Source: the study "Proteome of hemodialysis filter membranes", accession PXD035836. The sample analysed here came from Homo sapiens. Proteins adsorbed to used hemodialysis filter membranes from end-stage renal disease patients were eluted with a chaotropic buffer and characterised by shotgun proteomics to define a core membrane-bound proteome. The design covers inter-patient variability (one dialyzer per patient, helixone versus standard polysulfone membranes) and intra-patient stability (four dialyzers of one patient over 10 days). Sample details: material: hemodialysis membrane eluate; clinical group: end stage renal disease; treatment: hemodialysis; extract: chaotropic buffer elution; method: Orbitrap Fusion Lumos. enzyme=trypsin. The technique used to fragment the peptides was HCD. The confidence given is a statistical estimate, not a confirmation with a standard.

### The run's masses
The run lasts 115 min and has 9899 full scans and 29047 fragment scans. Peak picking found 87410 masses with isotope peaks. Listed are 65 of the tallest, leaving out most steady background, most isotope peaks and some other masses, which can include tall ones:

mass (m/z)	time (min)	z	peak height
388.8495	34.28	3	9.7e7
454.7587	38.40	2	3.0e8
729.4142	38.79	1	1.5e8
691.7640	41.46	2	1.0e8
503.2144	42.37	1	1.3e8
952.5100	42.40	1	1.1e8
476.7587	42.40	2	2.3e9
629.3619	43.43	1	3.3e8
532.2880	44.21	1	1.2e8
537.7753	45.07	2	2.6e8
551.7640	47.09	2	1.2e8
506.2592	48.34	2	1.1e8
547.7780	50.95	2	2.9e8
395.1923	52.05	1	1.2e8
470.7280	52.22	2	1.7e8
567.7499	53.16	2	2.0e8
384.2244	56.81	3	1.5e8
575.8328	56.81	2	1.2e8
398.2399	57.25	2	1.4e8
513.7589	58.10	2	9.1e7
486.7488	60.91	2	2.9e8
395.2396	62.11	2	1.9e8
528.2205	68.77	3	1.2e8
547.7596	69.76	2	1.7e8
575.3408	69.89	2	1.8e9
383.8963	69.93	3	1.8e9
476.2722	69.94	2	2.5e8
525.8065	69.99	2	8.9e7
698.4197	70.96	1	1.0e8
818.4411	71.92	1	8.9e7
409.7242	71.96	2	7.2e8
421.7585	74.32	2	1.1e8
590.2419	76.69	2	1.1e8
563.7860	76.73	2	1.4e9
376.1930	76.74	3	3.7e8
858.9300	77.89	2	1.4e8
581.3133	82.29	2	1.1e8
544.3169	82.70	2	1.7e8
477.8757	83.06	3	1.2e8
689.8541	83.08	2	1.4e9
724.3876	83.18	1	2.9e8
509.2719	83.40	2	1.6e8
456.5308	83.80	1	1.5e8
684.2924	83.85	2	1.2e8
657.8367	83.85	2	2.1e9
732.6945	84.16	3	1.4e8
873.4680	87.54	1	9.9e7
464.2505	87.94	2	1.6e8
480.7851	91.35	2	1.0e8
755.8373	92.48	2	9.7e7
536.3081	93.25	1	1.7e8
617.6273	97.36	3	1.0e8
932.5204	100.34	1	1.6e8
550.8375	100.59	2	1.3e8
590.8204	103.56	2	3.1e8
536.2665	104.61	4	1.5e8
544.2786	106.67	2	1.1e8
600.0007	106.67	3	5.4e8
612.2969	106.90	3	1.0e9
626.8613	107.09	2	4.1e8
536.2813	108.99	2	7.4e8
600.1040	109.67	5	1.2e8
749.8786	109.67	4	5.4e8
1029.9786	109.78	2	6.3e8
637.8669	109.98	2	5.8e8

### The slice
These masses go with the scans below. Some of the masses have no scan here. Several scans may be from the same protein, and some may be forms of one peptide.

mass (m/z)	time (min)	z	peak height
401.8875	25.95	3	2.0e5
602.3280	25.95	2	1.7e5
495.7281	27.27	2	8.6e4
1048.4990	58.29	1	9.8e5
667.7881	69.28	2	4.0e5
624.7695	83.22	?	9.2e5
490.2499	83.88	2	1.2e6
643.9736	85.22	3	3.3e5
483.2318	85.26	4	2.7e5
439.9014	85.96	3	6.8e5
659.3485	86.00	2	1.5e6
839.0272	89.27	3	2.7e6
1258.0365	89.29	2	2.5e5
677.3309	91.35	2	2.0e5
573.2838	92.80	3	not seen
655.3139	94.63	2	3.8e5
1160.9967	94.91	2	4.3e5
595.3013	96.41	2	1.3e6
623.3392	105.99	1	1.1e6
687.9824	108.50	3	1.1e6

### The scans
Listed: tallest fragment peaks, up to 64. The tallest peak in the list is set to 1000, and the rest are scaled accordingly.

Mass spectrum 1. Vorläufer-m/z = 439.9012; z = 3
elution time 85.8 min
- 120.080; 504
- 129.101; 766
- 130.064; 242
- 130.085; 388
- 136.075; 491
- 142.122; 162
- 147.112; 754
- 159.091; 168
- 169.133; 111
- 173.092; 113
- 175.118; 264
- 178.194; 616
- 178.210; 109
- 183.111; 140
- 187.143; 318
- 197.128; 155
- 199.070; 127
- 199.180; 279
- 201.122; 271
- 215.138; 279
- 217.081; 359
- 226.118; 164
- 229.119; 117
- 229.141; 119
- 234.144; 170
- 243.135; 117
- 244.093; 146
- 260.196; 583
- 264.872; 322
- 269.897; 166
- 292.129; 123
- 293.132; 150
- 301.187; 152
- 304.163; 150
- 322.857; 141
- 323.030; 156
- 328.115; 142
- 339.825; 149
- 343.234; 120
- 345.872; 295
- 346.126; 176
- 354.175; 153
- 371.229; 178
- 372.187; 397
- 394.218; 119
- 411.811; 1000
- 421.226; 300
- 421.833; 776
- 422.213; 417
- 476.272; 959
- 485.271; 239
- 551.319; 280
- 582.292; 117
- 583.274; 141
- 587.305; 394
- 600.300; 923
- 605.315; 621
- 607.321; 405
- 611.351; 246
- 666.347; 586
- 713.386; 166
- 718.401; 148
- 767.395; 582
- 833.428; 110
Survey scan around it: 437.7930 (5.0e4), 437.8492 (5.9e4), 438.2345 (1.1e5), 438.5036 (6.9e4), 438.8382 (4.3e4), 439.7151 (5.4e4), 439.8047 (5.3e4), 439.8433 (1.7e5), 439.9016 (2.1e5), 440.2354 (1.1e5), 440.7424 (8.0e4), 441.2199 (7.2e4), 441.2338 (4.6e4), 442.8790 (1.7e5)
Peak identities: 147.112 = y(1) +K; 260.196 = y(2) +L; 476.272 = y(4) +SE; 605.315 = y(5) +E; 718.401 = y(6) +L; 833.428 = y(7) +D; 372.187 = b(3) +KNE; 485.271 = b(4) +I; 243.135 = b(4)^2; 600.300 = b(5) +D; 713.386 = b(6) +L; 129.101 = y(1)-18; 130.085 = y(1)-17; 371.229 = y(3)-18; 587.305 = y(5)-18; 226.118 = b(2)-17; 354.175 = b(3)-18; 582.292 = b(5)-18; 583.274 = b(5)-17; 328.115 = int(ESE-18); 346.126 = int(ESE)
ID: KNEIDLESELK
Certainty: 0.99
Protein: Isoform 3 of Mannan-binding lectin serine protease 1 (MASP1, P48740-3)

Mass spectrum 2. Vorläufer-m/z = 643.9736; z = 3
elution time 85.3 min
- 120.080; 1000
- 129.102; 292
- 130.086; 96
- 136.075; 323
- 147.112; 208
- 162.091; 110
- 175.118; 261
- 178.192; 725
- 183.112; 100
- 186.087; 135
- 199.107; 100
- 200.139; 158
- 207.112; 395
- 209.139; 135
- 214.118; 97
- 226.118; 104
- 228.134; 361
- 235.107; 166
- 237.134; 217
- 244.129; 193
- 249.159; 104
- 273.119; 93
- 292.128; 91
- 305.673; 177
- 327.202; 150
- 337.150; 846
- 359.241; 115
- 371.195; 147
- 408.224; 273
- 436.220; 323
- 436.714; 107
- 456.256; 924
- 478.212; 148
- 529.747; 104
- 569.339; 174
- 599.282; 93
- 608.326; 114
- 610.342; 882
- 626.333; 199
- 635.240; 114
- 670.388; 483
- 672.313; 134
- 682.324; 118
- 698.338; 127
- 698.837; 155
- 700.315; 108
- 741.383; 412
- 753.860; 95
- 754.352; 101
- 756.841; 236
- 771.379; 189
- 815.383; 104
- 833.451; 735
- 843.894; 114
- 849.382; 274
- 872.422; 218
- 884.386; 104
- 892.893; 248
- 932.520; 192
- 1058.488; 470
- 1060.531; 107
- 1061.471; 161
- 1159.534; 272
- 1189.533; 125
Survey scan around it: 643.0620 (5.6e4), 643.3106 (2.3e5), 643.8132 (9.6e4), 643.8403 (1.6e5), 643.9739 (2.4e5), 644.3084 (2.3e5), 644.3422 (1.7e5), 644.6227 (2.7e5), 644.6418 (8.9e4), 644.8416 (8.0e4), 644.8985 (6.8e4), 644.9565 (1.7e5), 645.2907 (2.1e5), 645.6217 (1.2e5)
Peak identities: 175.118 = y(1) +R; 359.241 = y(3) +AI; 610.342 = y(6) +GGH; 305.673 = y(6)^2; 741.383 = y(7) +M; 371.195 = y(7)^2; 1159.534 = y(11); 698.338 = y(13)^2 +HV; 843.894 = y(15)^2 +YQ; 244.129 = b(3) +SGV; 672.313 = b(6) +YQH; 771.379 = b(7) +V; 872.422 = b(8) +T; 436.714 = b(8)^2; 1058.488 = b(10) +GE; 529.747 = b(10)^2; 1189.533 = b(11) +M; 753.860 = y(14)-17^2; 226.118 = b(3)-18; 754.352 = b(7)-17; 136.075 = imm Y; 698.837 = y(13)^2+i
ID: SGVYQHVTGEMMGGHAIR
Certainty: 0.99
Protein: Cathepsin B (CTSB, P07858)

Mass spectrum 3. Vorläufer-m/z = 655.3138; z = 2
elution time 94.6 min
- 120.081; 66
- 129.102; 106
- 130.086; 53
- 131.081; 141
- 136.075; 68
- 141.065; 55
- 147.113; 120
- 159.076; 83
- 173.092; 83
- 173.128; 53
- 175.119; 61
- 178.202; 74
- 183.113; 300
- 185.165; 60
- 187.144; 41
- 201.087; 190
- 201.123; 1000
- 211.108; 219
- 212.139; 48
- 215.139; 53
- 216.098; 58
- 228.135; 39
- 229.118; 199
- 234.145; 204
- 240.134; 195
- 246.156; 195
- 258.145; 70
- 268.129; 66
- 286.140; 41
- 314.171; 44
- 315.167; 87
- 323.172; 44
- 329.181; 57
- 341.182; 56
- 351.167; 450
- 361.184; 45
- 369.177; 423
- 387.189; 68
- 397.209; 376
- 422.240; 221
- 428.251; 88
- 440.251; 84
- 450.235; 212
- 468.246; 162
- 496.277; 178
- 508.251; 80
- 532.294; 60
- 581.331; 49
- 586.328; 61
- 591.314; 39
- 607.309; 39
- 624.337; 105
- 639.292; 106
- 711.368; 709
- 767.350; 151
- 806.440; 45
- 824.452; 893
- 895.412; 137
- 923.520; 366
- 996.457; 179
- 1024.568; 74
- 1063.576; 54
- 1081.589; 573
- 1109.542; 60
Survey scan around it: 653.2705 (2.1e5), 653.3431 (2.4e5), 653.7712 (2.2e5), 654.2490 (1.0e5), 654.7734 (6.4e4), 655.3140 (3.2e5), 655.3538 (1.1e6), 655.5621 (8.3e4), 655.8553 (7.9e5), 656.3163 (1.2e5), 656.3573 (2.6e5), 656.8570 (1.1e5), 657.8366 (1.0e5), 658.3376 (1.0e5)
Peak identities: 175.119 = y(1) +R; 246.156 = y(2) +A; 361.184 = y(3) +D; 508.251 = y(4) +F; 639.292 = y(5) +M; 767.350 = y(6) +Q; 895.412 = y(7) +Q; 996.457 = y(8) +T; 1109.542 = y(9) +L; 201.087 = b(2) +AE; 314.171 = b(3) +L; 397.209 = b(4)-18; 173.092 = a(2); 120.081 = imm F
ID: AELTQQMFDAR
Certainty: 0.99
Protein: Tubulin beta-1 chain (TUBB1, Q9H4B7)

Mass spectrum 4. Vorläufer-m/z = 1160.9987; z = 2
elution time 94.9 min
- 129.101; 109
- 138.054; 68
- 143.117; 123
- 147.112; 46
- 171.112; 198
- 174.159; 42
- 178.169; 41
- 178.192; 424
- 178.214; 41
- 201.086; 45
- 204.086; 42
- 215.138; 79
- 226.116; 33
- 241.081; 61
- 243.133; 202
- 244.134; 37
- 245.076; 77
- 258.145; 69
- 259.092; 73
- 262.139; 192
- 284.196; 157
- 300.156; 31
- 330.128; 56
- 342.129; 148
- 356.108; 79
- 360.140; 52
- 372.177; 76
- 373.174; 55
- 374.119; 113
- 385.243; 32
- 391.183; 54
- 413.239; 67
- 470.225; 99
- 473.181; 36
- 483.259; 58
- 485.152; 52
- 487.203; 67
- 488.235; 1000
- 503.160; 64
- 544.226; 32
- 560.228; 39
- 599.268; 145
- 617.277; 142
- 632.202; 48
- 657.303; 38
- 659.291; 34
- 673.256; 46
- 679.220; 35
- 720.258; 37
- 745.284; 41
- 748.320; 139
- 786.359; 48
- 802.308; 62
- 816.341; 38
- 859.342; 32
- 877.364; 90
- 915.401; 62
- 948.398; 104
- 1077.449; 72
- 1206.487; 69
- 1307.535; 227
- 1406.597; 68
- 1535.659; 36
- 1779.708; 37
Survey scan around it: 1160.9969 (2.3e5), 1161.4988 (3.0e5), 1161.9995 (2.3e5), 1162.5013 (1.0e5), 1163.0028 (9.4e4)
Peak identities: 147.112 = y(1) +K; 262.139 = y(2) +D; 391.183 = y(3) +E; 488.235 = y(4) +P; 617.277 = y(5) +E; 748.320 = y(6) +M; 877.364 = y(7) +E; 948.398 = y(8) +A; 1077.449 = y(9) +E; 1206.487 = y(10) +E; 1307.535 = y(11) +T; 1406.597 = y(12) +V; 1535.659 = y(13) +E; 1779.708 = y(15) +DE; 171.112 = b(2) +AV; 284.196 = b(3) +L; 413.239 = b(4) +E; 657.303 = b(6) +ED; 786.359 = b(7) +E; 915.401 = b(8) +E; 129.101 = y(1)-18; 244.134 = y(2)-18; 373.174 = y(3)-18; 470.225 = y(4)-18; 599.268 = y(5)-18; 859.342 = y(7)-18; 143.117 = a(2); 385.243 = a(4); 201.086 = int(EA); 215.138 = int(LE-28); 241.081 = int(EE-18); 243.133 = int(LE); 245.076 = int(ED); 259.092 = int(EE); 330.128 = int(EEA); 342.129 = int(PED); 356.108 = int(EED-18); 360.140 = int(TEE); 372.177 = int(LEE); 374.119 = int(EED); 487.203 = int(LEED); 503.160 = int(EEDE)
ID: AVLEEDEEVTEEAEMEPEDK
Certainty: 0.99
Protein: Tubulin beta-1 chain (TUBB1, Q9H4B7)

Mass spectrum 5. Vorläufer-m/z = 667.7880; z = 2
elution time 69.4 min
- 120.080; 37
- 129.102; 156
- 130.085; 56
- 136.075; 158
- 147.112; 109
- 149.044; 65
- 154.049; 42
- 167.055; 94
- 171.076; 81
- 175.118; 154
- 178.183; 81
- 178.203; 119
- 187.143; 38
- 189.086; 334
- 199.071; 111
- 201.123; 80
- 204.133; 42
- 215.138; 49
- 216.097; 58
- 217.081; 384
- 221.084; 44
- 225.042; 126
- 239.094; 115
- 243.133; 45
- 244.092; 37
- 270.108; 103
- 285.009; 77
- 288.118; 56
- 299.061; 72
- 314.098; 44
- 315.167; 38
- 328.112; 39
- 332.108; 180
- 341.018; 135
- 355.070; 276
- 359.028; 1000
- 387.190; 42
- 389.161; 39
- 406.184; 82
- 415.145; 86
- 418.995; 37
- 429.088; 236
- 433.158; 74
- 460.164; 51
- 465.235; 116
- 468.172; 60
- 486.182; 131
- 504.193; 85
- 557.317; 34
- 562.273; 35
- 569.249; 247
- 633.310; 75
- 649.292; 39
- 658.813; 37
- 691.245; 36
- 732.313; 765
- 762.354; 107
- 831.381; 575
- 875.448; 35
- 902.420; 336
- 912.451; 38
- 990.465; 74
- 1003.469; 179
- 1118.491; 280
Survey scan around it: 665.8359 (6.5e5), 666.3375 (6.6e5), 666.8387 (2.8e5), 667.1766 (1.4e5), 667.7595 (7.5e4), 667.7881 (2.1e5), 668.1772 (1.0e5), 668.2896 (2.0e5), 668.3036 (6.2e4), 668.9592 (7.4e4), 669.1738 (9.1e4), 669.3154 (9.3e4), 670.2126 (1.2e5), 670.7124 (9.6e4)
Peak identities: 175.118 = y(1) +R; 406.184 = y(3) +C[Carbamidomethyl]A; 569.249 = y(4) +Y; 732.313 = y(5) +Y; 831.381 = y(6) +V; 902.420 = y(7) +A; 1003.469 = y(8) +T; 1118.491 = y(9) +D; 217.081 = b(2) +SE; 332.108 = b(3) +D; 433.158 = b(4) +T; 504.193 = b(5) +A; 389.161 = y(3)-17; 199.071 = b(2)-18; 314.098 = b(3)-18; 415.145 = b(4)-18; 486.182 = b(5)-18; 189.086 = a(2); 270.108 = int(DTA-18); 288.118 = int(DTA); 387.190 = int(DTAV); 136.075 = imm Y
ID: SEDTAVYYC[Carbamidomethyl]AR
Certainty: 0.99
Protein: Immunoglobulin heavy variable 1-8 (IGHV1-8, P0DP01) (or a close relative)

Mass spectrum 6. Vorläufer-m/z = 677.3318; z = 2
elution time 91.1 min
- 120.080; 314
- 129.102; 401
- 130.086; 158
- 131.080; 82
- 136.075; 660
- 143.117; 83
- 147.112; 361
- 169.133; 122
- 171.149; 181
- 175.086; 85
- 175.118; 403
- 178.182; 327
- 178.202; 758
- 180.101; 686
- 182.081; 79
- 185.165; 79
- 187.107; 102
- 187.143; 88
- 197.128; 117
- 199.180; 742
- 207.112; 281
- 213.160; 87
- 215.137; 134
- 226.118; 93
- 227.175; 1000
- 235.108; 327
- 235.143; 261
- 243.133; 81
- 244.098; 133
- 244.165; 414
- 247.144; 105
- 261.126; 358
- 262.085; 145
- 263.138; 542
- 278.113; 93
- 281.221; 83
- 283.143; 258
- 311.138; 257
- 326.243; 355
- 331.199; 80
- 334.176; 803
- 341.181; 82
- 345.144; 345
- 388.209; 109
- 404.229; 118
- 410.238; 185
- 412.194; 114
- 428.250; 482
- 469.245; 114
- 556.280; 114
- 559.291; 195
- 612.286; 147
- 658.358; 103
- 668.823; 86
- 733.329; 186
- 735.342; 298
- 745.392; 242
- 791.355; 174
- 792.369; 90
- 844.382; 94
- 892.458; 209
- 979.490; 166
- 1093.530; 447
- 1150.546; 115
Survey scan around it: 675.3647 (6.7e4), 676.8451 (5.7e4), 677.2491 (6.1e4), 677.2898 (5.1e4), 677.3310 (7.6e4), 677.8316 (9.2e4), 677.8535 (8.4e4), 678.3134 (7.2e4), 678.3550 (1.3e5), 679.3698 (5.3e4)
Peak identities: 147.112 = y(1) +K; 244.165 = y(2) +P; 331.199 = y(3) +S; 428.250 = y(4) +P; 559.291 = y(5) +M; 658.358 = y(6) +V; 745.392 = y(7) +S; 892.458 = y(8) +F; 979.490 = y(9) +S; 1093.530 = y(10) +N; 261.126 = b(2) +IM[Oxidation]; 129.102 = y(1)-18; 130.086 = y(1)-17; 410.238 = y(4)-18; 197.128 = b(2)-64; 334.176 = int(FSV); 120.080 = imm F
ID: IM[Oxidation]NSFSVMPSPK
Certainty: 0.99
Protein: Tubulin beta-1 chain (TUBB1, Q9H4B7)

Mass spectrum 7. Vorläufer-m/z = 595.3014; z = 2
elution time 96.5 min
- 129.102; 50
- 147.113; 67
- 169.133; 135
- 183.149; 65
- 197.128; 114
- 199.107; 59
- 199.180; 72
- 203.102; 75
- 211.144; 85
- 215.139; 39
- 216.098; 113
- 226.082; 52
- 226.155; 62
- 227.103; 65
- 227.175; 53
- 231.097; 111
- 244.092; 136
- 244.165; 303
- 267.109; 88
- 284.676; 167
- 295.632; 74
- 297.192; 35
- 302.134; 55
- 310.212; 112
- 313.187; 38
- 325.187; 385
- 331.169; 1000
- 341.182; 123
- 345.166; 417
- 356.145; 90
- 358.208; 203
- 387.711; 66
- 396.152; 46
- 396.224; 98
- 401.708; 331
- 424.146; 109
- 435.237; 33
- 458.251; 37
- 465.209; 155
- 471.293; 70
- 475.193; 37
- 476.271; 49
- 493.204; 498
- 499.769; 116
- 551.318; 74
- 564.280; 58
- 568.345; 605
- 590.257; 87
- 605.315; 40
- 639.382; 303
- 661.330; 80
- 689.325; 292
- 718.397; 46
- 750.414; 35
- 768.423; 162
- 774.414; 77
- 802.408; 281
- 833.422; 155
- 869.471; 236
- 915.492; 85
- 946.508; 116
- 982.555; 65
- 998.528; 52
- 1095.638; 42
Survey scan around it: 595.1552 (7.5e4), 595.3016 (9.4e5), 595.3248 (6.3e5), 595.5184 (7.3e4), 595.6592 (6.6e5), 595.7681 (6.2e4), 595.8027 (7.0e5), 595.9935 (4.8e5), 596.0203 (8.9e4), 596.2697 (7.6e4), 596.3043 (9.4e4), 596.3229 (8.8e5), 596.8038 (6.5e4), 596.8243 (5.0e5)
Compared with scan 1, the neutral mass is about 128.09 Da lighter. Shared peaks include scan 1's y(1), y(4), y(5), y(6) and y(7). Moved by the same mass: that scan's b(3) to 244.092 (b(2) here).
Peak identities: 147.113 = y(1) +K; 476.271 = y(4) +SEL; 605.315 = y(5) +E; 718.397 = y(6) +L; 833.422 = y(7) +D; 946.508 = y(8) +I; 244.092 = b(2) +NE; 129.102 = y(1)-18; 226.082 = b(2)-18; 216.098 = a(2)
ID: NEIDLESELK
Certainty: 0.90
Protein: Isoform 3 of Mannan-binding lectin serine protease 1 (MASP1, P48740-3)

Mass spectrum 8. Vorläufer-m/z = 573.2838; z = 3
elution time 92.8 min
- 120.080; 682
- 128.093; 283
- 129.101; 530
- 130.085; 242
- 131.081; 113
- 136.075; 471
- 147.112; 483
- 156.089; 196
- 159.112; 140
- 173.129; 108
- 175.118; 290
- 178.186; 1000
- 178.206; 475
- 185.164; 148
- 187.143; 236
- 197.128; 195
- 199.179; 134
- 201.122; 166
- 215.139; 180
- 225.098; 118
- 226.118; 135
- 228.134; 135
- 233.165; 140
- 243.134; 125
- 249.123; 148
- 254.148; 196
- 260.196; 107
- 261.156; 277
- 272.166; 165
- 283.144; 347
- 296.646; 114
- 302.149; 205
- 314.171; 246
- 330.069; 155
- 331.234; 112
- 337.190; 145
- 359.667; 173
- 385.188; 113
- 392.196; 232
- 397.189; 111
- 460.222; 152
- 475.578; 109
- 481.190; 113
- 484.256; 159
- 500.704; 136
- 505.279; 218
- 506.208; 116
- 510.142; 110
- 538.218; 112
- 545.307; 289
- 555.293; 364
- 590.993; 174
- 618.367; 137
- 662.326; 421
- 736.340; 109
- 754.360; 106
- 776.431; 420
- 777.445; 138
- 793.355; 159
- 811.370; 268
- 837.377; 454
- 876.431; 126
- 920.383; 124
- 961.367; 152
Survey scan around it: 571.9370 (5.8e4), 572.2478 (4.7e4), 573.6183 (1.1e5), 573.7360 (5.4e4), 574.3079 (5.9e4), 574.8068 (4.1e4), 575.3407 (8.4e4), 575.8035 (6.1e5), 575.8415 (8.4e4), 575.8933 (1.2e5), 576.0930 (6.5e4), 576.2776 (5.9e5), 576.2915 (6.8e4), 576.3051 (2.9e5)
Peak identities: 147.112 = y(1) +K; 261.156 = y(2) +N; 131.081 = y(2)^2; 392.196 = y(3) +M; 505.279 = y(4) +L; 618.367 = y(5) +L; 776.431 = y(7) +GT; 662.326 = y(14)^2; 225.098 = b(2) +HS; 811.370 = b(10); 129.101 = y(1)-18; 130.085 = y(1)-17; 296.646 = b(7)-18^2; 736.340 = b(9)-18; 793.355 = b(10)-18; 397.189 = b(10)-18^2; 228.134 = int(LGG)
ID: HSLGGGTGSGMGTLLMNK
Certainty: 0.99
Protein: Tubulin beta-1 chain (TUBB1, Q9H4B7)

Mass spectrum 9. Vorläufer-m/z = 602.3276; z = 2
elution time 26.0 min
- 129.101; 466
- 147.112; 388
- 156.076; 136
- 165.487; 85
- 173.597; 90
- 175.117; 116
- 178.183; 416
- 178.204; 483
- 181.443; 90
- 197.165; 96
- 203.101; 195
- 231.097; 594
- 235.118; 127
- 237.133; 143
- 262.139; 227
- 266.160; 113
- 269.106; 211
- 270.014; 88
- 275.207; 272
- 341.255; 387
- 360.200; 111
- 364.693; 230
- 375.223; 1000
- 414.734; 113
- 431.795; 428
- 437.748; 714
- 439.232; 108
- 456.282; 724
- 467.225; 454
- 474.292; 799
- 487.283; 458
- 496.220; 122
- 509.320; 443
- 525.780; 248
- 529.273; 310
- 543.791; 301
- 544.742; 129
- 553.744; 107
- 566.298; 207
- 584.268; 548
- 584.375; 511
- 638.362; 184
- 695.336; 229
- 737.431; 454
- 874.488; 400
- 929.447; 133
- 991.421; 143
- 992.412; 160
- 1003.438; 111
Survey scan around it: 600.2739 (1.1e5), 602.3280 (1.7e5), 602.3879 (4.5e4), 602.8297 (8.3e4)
Peak identities: 147.112 = y(1) +K; 275.207 = y(2) +K; 509.320 = y(4) +PH; 638.362 = y(5) +E; 737.431 = y(6) +V; 874.488 = y(7) +H; 437.748 = y(7)^2; 487.283 = y(8)^2 +V; 231.097 = b(2) +TE; 467.225 = b(4) +VH; 566.298 = b(5) +V; 695.336 = b(6) +E; 929.447 = b(8) +PH; 529.273 = b(9)^2 +K; 129.101 = y(1)-18; 203.101 = a(2); 439.232 = a(4)
ID: TEVHVEPHKK
Certainty: 0.99
Protein: Ubiquitin-associated and SH3 domain-containing protein B (UBASH3B, Q8TF42)

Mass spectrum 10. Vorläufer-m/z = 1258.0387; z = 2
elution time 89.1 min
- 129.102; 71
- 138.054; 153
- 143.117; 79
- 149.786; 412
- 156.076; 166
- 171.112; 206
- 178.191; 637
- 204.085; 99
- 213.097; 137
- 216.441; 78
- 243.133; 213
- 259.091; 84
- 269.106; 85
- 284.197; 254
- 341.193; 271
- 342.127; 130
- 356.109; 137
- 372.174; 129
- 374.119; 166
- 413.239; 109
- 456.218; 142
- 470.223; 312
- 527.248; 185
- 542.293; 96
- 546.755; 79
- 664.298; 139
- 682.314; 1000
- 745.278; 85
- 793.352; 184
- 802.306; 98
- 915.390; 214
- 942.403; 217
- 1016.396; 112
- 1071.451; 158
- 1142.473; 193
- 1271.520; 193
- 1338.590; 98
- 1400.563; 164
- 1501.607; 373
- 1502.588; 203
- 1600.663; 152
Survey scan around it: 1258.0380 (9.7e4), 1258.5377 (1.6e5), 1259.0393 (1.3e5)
Relative to scan 4, the neutral mass is about 194.08 Da heavier. The peaks in common include scan 4's b(2), b(3), b(4) and b(8). Moved by the same mass: that scan's y(1) to 341.193 (y(3) here), y(2) to 456.218 (y(4) here), y(4) to 682.314 (y(6) here), y(6) to 942.403 (y(8) here), y(7) to 1071.451 (y(9) here).
Peak identities: 156.076 = y(1) +H; 213.097 = y(2) +G; 341.193 = y(3) +K; 456.218 = y(4) +D; 682.314 = y(6) +PE; 942.403 = y(8) +ME; 1071.451 = y(9) +E; 1142.473 = y(10) +A; 1271.520 = y(11) +E; 1400.563 = y(12) +E; 1501.607 = y(13) +T; 1600.663 = y(14) +V; 171.112 = b(2) +AV; 284.197 = b(3) +L; 413.239 = b(4) +E; 915.390 = b(8); 664.298 = y(6)-18; 793.352 = y(7)-18; 143.117 = a(2); 243.133 = int(LE); 259.091 = int(EE); 342.127 = int(PED); 356.109 = int(EED-18); 372.174 = int(LEE); 374.119 = int(EED); 470.223 = int(PEDK); 527.248 = int(PEDKG)
ID: AVLEEDEEVTEEAEMEPEDKGH
Certainty: 0.99
Protein: Tubulin beta-1 chain (TUBB1, Q9H4B7)

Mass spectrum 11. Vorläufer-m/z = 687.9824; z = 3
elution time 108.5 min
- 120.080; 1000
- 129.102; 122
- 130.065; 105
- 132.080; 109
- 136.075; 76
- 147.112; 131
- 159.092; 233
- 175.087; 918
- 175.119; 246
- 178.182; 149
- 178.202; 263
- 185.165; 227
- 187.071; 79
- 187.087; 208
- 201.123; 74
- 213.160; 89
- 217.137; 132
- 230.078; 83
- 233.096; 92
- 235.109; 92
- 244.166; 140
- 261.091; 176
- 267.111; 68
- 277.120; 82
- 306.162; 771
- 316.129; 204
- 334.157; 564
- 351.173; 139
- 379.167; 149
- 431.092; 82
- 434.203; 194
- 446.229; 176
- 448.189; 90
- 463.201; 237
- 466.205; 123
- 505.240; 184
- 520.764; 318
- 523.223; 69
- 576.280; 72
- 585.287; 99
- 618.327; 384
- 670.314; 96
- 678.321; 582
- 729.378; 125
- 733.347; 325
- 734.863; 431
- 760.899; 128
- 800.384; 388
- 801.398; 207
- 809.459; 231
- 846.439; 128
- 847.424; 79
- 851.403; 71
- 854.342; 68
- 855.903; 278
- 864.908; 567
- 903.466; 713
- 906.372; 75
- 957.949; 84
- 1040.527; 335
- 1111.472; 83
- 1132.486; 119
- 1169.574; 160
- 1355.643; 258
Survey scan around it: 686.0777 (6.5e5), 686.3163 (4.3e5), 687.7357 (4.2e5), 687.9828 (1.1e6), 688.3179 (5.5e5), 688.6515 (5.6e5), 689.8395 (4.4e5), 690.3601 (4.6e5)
Peak identities: 175.119 = y(1) +R; 434.203 = y(4) +GSD; 505.240 = y(5) +A; 618.327 = y(6) +L; 733.347 = y(7) +D; 846.439 = y(8) +I; 903.466 = y(9) +G; 1040.527 = y(10) +H; 520.764 = y(10)^2; 1169.574 = y(11) +E; 585.287 = y(11)^2; 1355.643 = y(13) +GE; 678.321 = y(13)^2; 734.863 = y(14)^2 +I; 800.384 = y(15)^2 +M; 864.908 = y(16)^2 +E; 957.949 = y(17)^2 +W; 334.157 = b(2) +FW; 463.201 = b(3) +E; 576.280 = y(11)-18^2; 855.903 = y(16)-18^2; 306.162 = a(2); 233.096 = int(EM-28); 261.091 = int(EM); 267.111 = int(EH); 120.080 = imm F; 159.092 = imm W
ID: FWEMIGEEHGIDLAGSDR
Certainty: 0.99
Protein: Tubulin beta-1 chain (TUBB1, Q9H4B7)

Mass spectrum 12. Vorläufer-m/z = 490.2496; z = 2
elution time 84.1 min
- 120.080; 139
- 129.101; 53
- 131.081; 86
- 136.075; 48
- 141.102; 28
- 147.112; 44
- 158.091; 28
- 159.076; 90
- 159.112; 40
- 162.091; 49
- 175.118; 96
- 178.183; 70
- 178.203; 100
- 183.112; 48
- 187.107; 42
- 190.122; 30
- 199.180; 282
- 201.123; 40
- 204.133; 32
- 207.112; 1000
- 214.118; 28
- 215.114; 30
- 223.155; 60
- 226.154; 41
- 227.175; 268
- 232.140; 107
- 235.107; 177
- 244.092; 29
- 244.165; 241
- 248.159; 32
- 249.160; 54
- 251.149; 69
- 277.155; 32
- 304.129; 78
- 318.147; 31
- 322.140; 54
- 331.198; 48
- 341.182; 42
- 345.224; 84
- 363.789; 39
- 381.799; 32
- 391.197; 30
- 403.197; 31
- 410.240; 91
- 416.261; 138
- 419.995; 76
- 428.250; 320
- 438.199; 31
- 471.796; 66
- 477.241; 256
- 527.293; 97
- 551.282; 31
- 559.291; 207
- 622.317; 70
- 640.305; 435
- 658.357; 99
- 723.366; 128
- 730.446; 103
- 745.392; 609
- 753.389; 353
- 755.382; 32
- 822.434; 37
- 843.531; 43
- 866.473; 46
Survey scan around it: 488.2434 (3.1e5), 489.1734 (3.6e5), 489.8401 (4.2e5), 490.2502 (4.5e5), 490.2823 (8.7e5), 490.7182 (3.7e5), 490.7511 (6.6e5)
Relative to scan 6, this peptide measures about 374.16 Da lighter. The peaks in common include scan 6's y(1), y(2), y(3), y(4), y(5), y(6) and y(7).
Peak identities: 147.112 = y(1) +K; 244.165 = y(2) +P; 331.198 = y(3) +S; 428.250 = y(4) +P; 559.291 = y(5) +M; 658.357 = y(6) +V; 745.392 = y(7) +S; 235.107 = b(2) +SF; 322.140 = b(3) +S; 129.101 = y(1)-18; 226.154 = y(2)-18; 410.240 = y(4)-18; 304.129 = b(3)-18; 403.197 = b(4)-18; 207.112 = a(2); 159.112 = int(SV-28); 187.107 = int(SV); 318.147 = int(SVM); 120.080 = imm F
ID: SFSVMPSPK
Certainty: 0.99
Protein: Tubulin beta-1 chain (TUBB1, Q9H4B7)

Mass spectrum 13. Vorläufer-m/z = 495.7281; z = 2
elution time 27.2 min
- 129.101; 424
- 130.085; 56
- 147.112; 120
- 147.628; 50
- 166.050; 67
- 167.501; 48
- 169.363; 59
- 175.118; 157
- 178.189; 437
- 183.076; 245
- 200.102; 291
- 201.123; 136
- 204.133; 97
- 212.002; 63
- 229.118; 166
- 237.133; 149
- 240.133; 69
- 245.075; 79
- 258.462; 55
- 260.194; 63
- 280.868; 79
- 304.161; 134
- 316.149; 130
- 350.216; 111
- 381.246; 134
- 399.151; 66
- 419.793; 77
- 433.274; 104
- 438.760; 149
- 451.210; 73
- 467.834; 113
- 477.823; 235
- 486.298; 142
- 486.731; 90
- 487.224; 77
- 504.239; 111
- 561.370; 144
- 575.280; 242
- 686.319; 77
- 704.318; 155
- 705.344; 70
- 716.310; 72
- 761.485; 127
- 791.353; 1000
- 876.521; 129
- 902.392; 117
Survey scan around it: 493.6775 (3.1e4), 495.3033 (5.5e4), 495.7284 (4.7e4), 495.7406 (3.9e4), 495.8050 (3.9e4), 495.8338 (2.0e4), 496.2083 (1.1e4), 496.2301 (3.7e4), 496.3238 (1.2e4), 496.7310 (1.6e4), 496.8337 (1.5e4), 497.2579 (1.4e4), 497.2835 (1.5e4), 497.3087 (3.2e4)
Peak identities: 175.118 = y(1) +R; 304.161 = y(2) +E; 504.239 = y(4) +AE; 575.280 = y(5) +A; 704.318 = y(6) +E; 791.353 = y(7) +S; 200.102 = b(2) +AQ; 902.392 = y(8)-17; 183.076 = b(2)-17; 399.151 = b(4)-17
ID: AQSEAAEER
Certainty: 0.99
Protein: Coiled-coil domain-containing protein 88B (CCDC88B, A6NC98)

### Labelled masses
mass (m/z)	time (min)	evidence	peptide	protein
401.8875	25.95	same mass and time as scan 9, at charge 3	TEVHVEPHKK	UBASH3B
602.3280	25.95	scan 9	TEVHVEPHKK	UBASH3B
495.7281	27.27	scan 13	AQSEAAEER	CCDC88B
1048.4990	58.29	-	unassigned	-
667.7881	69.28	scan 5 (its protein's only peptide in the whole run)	SEDTAVYYC[Carbamidomethyl]AR	IGHV1-8 (or a close relative) (rests on one peptide)
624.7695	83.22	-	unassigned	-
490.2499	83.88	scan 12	SFSVMPSPK	TUBB1
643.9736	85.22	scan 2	SGVYQHVTGEMMGGHAIR	CTSB
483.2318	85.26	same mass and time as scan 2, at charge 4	SGVYQHVTGEMMGGHAIR	CTSB
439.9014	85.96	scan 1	KNEIDLESELK	MASP1
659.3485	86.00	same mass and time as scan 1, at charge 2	KNEIDLESELK	MASP1
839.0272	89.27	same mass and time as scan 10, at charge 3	AVLEEDEEVTEEAEMEPEDKGH	TUBB1
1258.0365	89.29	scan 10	AVLEEDEEVTEEAEMEPEDKGH	TUBB1
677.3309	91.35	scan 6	IM[Oxidation]NSFSVMPSPK	TUBB1
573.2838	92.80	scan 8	HSLGGGTGSGMGTLLMNK	TUBB1
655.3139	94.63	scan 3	AELTQQMFDAR	TUBB1
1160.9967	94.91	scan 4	AVLEEDEEVTEEAEMEPEDK	TUBB1
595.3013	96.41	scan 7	NEIDLESELK	MASP1
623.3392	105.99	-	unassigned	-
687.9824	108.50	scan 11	FWEMIGEEHGIDLAGSDR	TUBB1

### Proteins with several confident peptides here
- Scans 1 and 7: 2 peptides of Isoform 3 of Mannan-binding lectin serine protease 1 (MASP1, P48740-3). These scans cover residues 364-374 of its 380 residues.
- Scans 3, 4, 6, 8, 10, 11 and 12: 7 peptides of Tubulin beta-1 chain (TUBB1, Q9H4B7). These scans cover residues 20-37, 137-154, 163-174, 287-297 and 430-451 of its 451 residues.